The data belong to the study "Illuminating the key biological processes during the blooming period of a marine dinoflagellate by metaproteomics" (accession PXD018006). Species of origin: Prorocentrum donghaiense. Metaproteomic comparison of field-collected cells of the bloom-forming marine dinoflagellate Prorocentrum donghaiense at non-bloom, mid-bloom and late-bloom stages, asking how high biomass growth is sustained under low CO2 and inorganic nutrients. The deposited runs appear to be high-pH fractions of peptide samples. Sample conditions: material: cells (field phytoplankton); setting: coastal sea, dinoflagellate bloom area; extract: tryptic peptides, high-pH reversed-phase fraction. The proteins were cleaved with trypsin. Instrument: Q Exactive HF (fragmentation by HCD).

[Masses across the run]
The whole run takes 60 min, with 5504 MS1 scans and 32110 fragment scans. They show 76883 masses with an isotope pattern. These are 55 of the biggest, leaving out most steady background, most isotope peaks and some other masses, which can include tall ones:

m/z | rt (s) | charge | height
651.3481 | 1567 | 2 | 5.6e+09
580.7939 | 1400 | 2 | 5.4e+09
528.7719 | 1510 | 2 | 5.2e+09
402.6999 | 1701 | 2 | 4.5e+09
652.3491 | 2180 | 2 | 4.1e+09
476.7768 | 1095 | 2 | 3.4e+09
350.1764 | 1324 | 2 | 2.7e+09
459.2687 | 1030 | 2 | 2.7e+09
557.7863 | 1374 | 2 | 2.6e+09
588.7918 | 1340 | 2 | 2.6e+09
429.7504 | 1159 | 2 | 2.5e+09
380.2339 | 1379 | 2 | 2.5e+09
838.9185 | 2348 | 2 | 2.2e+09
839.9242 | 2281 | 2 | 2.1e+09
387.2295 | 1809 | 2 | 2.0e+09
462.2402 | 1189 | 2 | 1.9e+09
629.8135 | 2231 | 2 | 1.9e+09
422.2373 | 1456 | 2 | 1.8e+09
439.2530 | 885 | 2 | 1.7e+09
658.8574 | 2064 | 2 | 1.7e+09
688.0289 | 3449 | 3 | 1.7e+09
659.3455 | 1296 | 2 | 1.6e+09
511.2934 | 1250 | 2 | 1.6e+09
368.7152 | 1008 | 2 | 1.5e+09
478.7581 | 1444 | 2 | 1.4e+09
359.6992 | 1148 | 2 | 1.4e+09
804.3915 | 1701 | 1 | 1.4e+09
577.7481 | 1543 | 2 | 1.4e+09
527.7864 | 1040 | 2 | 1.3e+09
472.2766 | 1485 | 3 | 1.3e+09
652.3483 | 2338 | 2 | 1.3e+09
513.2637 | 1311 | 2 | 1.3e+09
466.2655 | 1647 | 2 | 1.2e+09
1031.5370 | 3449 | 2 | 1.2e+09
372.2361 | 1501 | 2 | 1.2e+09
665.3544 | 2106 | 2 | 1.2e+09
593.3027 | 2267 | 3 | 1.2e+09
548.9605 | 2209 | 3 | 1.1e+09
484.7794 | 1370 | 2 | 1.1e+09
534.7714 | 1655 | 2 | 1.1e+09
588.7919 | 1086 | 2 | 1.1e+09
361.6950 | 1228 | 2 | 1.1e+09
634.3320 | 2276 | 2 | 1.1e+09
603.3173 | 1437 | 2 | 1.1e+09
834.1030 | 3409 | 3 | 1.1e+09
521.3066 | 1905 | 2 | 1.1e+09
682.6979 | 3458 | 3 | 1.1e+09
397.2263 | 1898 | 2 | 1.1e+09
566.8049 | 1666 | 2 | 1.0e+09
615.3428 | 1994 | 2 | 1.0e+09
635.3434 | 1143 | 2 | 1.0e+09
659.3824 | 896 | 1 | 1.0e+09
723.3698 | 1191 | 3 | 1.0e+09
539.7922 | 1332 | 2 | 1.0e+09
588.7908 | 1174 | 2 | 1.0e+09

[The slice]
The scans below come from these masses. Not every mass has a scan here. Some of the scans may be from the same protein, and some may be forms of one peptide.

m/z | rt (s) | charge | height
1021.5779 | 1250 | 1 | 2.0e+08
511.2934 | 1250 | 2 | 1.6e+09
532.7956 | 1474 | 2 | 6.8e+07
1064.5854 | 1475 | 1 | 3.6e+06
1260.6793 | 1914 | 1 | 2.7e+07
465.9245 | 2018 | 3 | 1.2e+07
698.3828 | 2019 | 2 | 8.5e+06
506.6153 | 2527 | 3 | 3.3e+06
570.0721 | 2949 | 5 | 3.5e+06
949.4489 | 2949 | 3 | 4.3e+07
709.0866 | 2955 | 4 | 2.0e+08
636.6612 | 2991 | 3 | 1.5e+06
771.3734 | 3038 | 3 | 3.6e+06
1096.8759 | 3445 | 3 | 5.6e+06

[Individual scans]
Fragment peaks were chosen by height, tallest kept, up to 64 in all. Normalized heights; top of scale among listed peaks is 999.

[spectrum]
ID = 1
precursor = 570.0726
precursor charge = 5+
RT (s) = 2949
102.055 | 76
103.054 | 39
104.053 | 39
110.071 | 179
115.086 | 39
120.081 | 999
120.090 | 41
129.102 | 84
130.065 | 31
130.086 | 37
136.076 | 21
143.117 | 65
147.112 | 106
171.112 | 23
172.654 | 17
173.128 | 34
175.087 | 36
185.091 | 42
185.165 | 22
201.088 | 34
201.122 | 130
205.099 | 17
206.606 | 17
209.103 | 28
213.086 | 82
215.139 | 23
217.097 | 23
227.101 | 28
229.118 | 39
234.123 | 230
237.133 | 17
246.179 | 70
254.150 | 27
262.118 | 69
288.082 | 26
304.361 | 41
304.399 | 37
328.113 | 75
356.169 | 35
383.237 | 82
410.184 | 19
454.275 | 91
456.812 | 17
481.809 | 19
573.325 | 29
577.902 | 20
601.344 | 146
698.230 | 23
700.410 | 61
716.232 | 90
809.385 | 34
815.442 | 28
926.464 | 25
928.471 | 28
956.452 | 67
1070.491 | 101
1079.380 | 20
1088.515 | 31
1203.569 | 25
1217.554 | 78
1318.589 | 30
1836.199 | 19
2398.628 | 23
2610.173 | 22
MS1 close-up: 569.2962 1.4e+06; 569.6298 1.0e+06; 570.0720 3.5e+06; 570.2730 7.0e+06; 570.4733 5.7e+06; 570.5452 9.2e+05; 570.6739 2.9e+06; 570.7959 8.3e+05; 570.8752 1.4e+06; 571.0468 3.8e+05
Best hit: NFFE(me)EKGFGFITPDDGSEDVFAHVK [0.30]; or NFFEE(me)KGFGFITPDDGSEDVFAHVK [0.30]; or NFFEEK(me)GFGFITPDDGSEDVFAHVK [0.25]
Too few site-determining ions to place the modification firmly.
Peak identities under the best match:
120.081: immonium F
234.123: a2
110.071: immonium H
601.344: y5
201.122: y5(3+)
147.112: y1
1070.491: b9
454.275: y4
129.102: y1-18
213.086: internal PD
383.237: y3
1217.554: b10
102.055: immonium E
328.113: internal PDD
246.179: y2
262.118: b2
700.410: y6
185.091: internal PD-28
130.086: y1-17
356.169: internal FAH
809.385: b6
1318.589: y12
209.103: internal AH
815.442: y7
288.082: internal DDG
1203.569: y11
926.464: y8-18
215.139: internal IT
205.099: internal GF
237.133: internal HV

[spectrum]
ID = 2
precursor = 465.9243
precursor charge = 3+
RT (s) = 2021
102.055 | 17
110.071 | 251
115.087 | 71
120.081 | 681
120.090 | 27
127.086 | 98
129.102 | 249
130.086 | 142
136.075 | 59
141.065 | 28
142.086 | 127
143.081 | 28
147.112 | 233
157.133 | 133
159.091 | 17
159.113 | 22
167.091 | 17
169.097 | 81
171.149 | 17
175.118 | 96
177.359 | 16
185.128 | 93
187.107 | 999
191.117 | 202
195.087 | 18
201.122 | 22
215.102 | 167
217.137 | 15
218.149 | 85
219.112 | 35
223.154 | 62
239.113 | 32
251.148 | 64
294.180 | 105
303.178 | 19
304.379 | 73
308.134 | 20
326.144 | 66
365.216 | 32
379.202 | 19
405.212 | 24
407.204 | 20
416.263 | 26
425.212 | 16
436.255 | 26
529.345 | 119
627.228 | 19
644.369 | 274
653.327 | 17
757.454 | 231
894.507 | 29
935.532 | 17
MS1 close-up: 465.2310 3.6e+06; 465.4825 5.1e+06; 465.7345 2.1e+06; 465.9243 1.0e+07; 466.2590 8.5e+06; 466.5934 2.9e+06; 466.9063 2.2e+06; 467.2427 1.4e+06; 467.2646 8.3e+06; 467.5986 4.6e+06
Best hit: DVVSTHIDILQR [0.99]
Peak identities:
187.107: a2
644.369: y5
110.071: immonium H
757.454: y6
215.102: b2
529.345: y4
175.118: y1
326.144: internal STH
251.148: internal HI
223.154: internal HI-28
239.113: internal TH
894.507: y7
416.263: y3
308.134: internal STH-18
303.178: y2
425.212: b8-18(2+)

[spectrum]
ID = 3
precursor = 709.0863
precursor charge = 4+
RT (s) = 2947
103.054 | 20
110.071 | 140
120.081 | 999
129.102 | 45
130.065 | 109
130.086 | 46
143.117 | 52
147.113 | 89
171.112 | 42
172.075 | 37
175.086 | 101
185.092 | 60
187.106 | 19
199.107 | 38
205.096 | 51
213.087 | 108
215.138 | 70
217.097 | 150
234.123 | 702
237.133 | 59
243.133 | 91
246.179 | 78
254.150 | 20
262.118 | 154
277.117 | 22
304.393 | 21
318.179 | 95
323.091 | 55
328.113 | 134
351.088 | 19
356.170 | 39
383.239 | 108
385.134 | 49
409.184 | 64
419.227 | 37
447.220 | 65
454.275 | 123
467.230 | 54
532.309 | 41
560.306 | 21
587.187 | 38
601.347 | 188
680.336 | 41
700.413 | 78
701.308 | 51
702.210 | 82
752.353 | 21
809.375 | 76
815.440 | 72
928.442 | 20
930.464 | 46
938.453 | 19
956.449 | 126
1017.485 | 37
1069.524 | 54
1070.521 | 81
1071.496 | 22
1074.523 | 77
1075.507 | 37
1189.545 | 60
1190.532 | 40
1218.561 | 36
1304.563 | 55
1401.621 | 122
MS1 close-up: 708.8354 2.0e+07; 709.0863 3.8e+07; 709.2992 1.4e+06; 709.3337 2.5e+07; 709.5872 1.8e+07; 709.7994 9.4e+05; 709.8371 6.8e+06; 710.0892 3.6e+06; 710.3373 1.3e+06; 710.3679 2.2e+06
Best hit: NFFEEKGFGFITPDDGSEDVFAHVK with an M+1 precursor [0.90]
Peak identities:
120.081: immonium F
234.123: a2
601.347: y5
262.118: b2
110.071: immonium H
328.113: internal PDD
454.275: y4
213.087: internal PD
383.239: y3
318.179: internal GFI
147.113: y1
1070.521: y10-18
700.413: y6
246.179: y2
1074.523: y20-18(2+)
815.440: y7
215.138: internal IT
409.184: b3
185.092: internal PD-28
237.133: internal HV
205.096: internal GF
385.134: internal PDDG
130.086: y1-17
129.102: y1-18
171.112: internal TP-28
356.170: internal FAH
199.107: internal TP
419.227: internal GFIT
1071.496: y10-17
277.117: internal FE

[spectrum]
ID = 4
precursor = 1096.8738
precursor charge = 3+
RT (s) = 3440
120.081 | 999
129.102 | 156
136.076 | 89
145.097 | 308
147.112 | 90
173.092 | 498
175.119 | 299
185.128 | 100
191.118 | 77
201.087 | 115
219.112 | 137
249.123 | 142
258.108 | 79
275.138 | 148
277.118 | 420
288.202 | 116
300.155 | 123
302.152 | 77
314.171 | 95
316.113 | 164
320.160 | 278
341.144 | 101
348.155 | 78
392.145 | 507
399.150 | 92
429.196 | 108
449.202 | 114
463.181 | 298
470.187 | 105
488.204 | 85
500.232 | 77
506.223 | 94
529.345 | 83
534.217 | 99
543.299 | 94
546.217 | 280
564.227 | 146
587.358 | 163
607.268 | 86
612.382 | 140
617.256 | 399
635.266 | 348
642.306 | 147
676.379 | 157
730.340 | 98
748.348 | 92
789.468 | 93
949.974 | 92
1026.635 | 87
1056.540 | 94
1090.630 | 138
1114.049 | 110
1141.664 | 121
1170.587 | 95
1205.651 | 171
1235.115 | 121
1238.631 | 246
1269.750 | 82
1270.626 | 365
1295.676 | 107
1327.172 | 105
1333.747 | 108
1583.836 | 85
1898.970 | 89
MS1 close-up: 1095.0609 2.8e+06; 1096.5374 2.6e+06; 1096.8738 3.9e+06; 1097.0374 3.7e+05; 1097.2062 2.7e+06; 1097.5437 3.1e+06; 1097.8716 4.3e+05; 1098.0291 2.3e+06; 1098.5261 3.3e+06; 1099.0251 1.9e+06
Best hit: TAFEDAIAELDNVAEDSYKDSTLIM(ox)QLLR with an M+1 precursor [0.99]
Peak identities:
120.081: immonium F
392.145: internal FED
173.092: b2
277.118: internal FE
617.256: b6-18
1270.626: y22(2+)
635.266: b6
145.097: a2
175.119: y1
463.181: internal AFED
546.217: b5-18
320.160: b3
1238.631: y22-64(2+)
1205.651: y10
316.113: internal EDA
676.379: y5
564.227: b5
249.123: internal FE-28
612.382: y5-64
1090.630: y9
219.112: internal AF
300.155: internal DAI
1235.115: y21(2+)
288.202: y2
201.087: internal AE
449.202: b4
1114.049: y19(2+)
1333.747: y11
429.196: internal EDAI
1327.172: y23(2+)
185.128: internal AI
730.340: b7-18
314.171: internal IAE
1170.587: y20(2+)
1056.540: y18(2+)
789.468: y6
748.348: b7
949.974: y16(2+)
1898.970: y16
136.076: immonium Y
1026.635: y9-64
607.268: a6
1583.836: y13
529.345: y4
1269.750: y11-64
348.155: internal AFE
302.152: b3-18
191.118: internal AF-28

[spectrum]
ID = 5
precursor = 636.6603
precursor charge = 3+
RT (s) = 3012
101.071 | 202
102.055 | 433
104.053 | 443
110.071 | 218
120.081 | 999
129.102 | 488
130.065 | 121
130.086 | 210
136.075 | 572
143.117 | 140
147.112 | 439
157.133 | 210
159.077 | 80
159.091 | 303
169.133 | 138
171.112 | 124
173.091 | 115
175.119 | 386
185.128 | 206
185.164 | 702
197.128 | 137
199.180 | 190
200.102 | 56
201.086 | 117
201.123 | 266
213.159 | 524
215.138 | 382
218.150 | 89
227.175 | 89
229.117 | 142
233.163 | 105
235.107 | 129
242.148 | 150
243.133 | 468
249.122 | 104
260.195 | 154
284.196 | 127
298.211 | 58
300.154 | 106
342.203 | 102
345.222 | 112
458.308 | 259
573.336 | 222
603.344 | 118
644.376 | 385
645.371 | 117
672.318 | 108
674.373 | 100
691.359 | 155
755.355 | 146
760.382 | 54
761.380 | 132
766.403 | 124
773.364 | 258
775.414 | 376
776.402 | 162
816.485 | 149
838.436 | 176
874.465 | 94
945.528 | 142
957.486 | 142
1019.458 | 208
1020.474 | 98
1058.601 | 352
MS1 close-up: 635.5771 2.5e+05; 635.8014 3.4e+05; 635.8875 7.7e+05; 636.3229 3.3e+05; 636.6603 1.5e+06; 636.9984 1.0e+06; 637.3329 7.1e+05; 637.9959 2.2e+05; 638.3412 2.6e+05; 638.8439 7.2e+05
Best hit: IPSVYGGSEEIMADLAVR with an M+1 precursor [0.90]
Peak identities:
136.075: immonium Y
104.053: immonium M
102.055: immonium E
175.119: y1
644.376: y6
775.414: y7
458.308: y4
573.336: y5
1019.458: b10
761.380: b8
284.196: internal LAV
345.222: y3
300.154: internal ADL

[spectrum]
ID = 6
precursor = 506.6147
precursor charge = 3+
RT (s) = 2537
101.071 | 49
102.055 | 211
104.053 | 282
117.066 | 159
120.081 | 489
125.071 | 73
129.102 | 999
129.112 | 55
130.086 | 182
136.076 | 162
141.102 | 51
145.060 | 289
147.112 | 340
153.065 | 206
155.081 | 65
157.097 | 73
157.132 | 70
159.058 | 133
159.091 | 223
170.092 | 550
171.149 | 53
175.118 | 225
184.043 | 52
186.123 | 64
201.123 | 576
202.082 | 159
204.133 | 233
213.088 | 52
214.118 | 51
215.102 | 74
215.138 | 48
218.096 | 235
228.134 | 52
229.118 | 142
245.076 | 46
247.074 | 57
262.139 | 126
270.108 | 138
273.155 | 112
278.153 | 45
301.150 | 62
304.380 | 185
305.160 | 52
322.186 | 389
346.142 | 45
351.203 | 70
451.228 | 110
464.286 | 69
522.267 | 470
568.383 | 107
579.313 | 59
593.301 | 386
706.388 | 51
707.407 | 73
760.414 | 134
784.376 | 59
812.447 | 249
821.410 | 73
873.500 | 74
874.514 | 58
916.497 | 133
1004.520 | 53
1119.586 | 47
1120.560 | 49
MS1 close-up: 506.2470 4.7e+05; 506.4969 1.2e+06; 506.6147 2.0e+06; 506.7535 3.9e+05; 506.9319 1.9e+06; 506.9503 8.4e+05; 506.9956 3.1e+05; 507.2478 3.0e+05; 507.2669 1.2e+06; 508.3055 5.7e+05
Best hit: KVVQLEDLAAEFR [0.99]
Peak identities:
120.081: immonium F
522.267: y4
322.186: y2
593.301: y5
812.447: b7
175.118: y1
102.055: immonium E
451.228: y3
568.383: b5
821.410: y7
129.112: immonium R
305.160: y2-17
706.388: y6
101.071: immonium Q

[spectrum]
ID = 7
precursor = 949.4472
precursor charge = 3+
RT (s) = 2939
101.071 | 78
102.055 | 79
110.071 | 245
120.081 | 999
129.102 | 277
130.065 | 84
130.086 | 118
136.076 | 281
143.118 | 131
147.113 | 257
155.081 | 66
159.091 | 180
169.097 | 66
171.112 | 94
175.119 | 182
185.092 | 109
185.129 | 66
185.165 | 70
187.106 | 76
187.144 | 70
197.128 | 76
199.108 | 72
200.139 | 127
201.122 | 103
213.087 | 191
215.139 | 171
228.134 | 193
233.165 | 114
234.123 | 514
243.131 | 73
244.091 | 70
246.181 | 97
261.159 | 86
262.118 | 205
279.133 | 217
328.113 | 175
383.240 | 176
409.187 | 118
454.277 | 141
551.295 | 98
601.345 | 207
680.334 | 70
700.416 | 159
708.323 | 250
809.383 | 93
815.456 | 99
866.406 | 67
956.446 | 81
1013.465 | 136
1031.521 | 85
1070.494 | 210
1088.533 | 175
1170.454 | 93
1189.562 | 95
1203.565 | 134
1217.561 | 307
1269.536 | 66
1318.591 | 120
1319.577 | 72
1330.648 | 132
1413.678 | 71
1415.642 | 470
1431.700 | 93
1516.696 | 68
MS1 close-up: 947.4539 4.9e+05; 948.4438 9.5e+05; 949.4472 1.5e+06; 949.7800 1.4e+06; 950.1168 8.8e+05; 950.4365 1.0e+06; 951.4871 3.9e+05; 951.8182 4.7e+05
Best hit: NFFEE(me)KGFGFITPDDGSEDVFAHVK [0.35]; or NFFE(me)EKGFGFITPDDGSEDVFAHVK [0.35]; or NFFEEK(me)GFGFITPDDGSEDVFAHVK [0.25]
Too few site-determining ions to place the modification firmly.
Peak identities under the best match:
120.081: immonium F
234.123: a2
1415.642: y13
1217.561: b10
129.102: y1-18
147.113: y1
708.323: y13(2+)
110.071: immonium H
1070.494: b9
601.345: y5
262.118: b2
213.087: internal PD
383.240: y3
328.113: internal PDD
1088.533: y10
215.139: internal IT
700.416: y6
454.277: y4
1013.465: b8
1203.565: y11
1330.648: b11
1318.591: y12
409.187: b3
130.086: y1-17
233.165: internal FI-28
185.092: internal PD-28
246.181: y2
1189.562: a10
171.112: internal TP-28
809.383: b6
1431.700: b12
261.159: internal FI
1031.521: y9
102.055: immonium E
197.128: internal IT-18
199.108: internal TP
1413.678: b12-18
187.144: internal IT-28
1516.696: y14
866.406: b7

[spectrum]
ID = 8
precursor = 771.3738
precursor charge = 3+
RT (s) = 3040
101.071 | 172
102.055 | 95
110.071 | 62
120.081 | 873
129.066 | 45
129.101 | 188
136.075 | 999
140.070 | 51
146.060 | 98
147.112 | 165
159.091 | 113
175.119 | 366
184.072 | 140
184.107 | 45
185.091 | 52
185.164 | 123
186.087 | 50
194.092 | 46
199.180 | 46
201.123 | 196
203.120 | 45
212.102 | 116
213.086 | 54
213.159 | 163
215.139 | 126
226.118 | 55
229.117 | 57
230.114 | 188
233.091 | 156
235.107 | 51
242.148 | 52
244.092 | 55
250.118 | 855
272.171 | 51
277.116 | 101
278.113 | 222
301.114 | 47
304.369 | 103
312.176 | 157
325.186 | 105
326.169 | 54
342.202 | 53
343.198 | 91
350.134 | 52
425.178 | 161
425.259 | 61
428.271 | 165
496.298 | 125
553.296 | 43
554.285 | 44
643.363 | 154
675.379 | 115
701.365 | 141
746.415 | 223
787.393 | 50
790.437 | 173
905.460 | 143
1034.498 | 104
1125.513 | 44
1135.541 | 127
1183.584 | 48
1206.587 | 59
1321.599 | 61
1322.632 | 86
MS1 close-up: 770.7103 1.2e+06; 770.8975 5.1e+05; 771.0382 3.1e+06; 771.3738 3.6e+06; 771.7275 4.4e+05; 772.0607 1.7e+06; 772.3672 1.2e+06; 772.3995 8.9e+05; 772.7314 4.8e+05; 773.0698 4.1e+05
Best hit: QTLLDYAGQDATEDFFALHR with an M+1 precursor [0.99]
Peak identities:
136.075: immonium Y
120.081: immonium F
175.119: y1
201.123: internal LD-28
230.114: b2
790.437: y6
101.071: a1
312.176: y2
643.363: y5
905.460: y7
1135.541: y9
215.139: internal TL
496.298: y4
212.102: b2-18
325.186: b3-18
1034.498: y8
102.055: immonium E
343.198: b3
110.071: immonium H
425.259: y3
1321.599: y11
1206.587: y10
229.117: internal LD
244.092: internal QD
326.169: b3-17
213.086: b2-17
342.202: internal LLD
350.134: internal DYA
235.107: internal YA
787.393: b7-18
186.087: internal GQ
301.114: internal GQD
129.066: internal AG
554.285: b5-17
553.296: b5-18

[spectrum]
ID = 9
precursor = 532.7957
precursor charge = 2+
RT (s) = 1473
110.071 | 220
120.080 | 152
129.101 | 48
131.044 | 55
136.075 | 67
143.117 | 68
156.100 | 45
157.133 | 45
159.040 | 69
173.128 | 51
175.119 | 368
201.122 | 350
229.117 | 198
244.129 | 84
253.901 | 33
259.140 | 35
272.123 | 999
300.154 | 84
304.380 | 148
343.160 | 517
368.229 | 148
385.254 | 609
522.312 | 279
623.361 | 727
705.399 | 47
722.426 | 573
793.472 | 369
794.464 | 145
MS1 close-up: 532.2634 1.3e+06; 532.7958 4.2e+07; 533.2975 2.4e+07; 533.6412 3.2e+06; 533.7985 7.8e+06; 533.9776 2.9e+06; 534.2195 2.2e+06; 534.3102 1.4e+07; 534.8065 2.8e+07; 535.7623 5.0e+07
Best hit: (carb)-DLAVTHPIR [0.90]
Peak identities:
272.123: b2
623.361: y5
385.254: y3
722.426: y6
343.160: b3
793.472: y7
175.119: y1
201.122: internal VT
522.312: y4
110.071: immonium H
368.229: y3-17
244.129: a2
159.040: b1
131.044: a1
173.128: internal VT-28
705.399: y6-17

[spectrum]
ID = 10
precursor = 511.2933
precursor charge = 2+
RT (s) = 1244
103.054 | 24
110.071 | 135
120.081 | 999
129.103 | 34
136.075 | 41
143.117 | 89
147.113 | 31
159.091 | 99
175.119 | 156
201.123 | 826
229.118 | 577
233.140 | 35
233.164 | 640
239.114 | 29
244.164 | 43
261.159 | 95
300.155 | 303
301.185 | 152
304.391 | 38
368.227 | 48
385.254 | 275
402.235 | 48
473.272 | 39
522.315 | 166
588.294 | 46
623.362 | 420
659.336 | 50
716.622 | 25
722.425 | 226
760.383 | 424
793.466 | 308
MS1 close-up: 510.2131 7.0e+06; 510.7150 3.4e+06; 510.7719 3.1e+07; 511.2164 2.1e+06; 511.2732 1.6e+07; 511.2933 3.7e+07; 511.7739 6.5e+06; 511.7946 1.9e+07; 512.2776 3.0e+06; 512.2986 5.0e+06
Relative to scan 9, the neutral mass is about 43.00 Da lighter. Shared peaks include that scan's y1, y3, y4, y5, y6 and y7. Moved by the same mass: that scan's b2 to 229.118, b3 to 300.155.
Best hit: DLAVTHPIR [0.99]
Peak identities:
201.123: a2
229.118: b2
623.362: y5
793.466: y7
300.155: b3
385.254: y3
722.425: y6
522.315: y4
175.119: y1
110.071: immonium H
368.227: y3-17
239.114: internal TH

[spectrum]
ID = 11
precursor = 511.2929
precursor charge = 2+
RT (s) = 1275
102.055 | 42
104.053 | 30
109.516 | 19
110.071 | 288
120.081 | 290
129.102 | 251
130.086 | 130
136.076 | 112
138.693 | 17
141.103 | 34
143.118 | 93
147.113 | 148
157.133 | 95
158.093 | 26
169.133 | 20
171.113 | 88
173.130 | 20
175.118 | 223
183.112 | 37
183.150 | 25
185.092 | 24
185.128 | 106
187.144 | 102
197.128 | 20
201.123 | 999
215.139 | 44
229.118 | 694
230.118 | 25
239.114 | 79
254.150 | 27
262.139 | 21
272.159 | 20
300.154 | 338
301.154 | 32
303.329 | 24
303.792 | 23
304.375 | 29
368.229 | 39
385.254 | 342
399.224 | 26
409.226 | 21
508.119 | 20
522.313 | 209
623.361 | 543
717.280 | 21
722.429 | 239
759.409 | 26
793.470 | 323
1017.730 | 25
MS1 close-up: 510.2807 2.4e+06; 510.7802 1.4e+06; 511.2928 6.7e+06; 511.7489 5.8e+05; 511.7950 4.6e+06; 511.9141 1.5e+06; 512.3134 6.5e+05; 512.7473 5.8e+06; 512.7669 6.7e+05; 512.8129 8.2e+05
Same precursor as scan 10. The peaks in common include that scan's b2, b3, y1, y3, y4, y5, y6 and y7.
Best hit: DLAVTHPIR [0.99]
Peak identities:
201.123: a2
229.118: b2
623.361: y5
385.254: y3
300.154: b3
793.470: y7
110.071: immonium H
722.429: y6
175.118: y1
522.313: y4
185.128: internal LA
157.133: internal LA-28
143.118: internal AV-28
171.113: internal AV
239.114: internal TH
368.229: y3-17
399.224: b4
158.093: y1-17
272.159: a3

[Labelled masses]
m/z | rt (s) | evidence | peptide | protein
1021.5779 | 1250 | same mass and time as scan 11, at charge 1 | DLAVTHPIR | 14-3-3 domain-containing protein (A0ABN9WB24)
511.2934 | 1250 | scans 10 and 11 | DLAVTHPIR | 14-3-3 domain-containing protein (A0ABN9WB24)
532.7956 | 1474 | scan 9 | (carb)-DLAVTHPIR | 14-3-3 domain-containing protein (A0ABN9WB24)
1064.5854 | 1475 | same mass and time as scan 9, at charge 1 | (carb)-DLAVTHPIR | 14-3-3 domain-containing protein (A0ABN9WB24)
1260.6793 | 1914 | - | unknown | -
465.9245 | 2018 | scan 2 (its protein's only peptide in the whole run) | DVVSTHIDILQR | Uncharacterized protein (A0ABN9Y757) (rests on one peptide)
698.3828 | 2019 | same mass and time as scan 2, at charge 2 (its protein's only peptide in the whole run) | DVVSTHIDILQR | Uncharacterized protein (A0ABN9Y757) (rests on one peptide)
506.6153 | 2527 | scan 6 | KVVQLEDLAAEFR | DDRGK domain-containing protein 1 (A0ABN9RNX9)
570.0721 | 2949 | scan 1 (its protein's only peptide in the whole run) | NFFE(me)EKGFGFITPDDGSEDVFAHVK (site uncertain) | CSD domain-containing protein (A0ABN9XJR3) (rests on one peptide)
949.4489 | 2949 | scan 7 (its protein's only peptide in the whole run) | NFFEE(me)KGFGFITPDDGSEDVFAHVK (site uncertain) | CSD domain-containing protein (A0ABN9XJR3) (rests on one peptide)
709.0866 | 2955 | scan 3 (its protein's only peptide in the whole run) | NFFEEKGFGFITPDDGSEDVFAHVK with an M+1 precursor | CSD domain-containing protein (A0ABN9XJR3) (rests on one peptide)
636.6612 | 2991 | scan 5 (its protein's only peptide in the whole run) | IPSVYGGSEEIMADLAVR with an M+1 precursor | Cytochrome b5 heme-binding domain-containing protein (A0ABN9PV30) (rests on one peptide)
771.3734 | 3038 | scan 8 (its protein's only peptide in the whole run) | QTLLDYAGQDATEDFFALHR with an M+1 precursor | Cytochrome b5 heme-binding domain-containing protein (A0ABN9PV30) (rests on one peptide)
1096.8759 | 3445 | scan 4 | TAFEDAIAELDNVAEDSYKDSTLIM(ox)QLLR with an M+1 precursor | 14-3-3 domain-containing protein (A0ABN9WB24)

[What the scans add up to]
- Scans 4, 9, 10 and 11: 2 peptides of 14-3-3 domain-containing protein (PCOR1329_LOCUS65287, A0ABN9WB24, Prorocentrum cordatum). These scans cover residues 347-355 and 382-410 of its 1193 residues.
- Scans 5 and 8: 2 peptides of Cytochrome b5 heme-binding domain-containing protein (PCOR1329_LOCUS4432, A0ABN9PV30, Prorocentrum cordatum). These scans cover residues 42-61 and 487-504 of its 516 residues.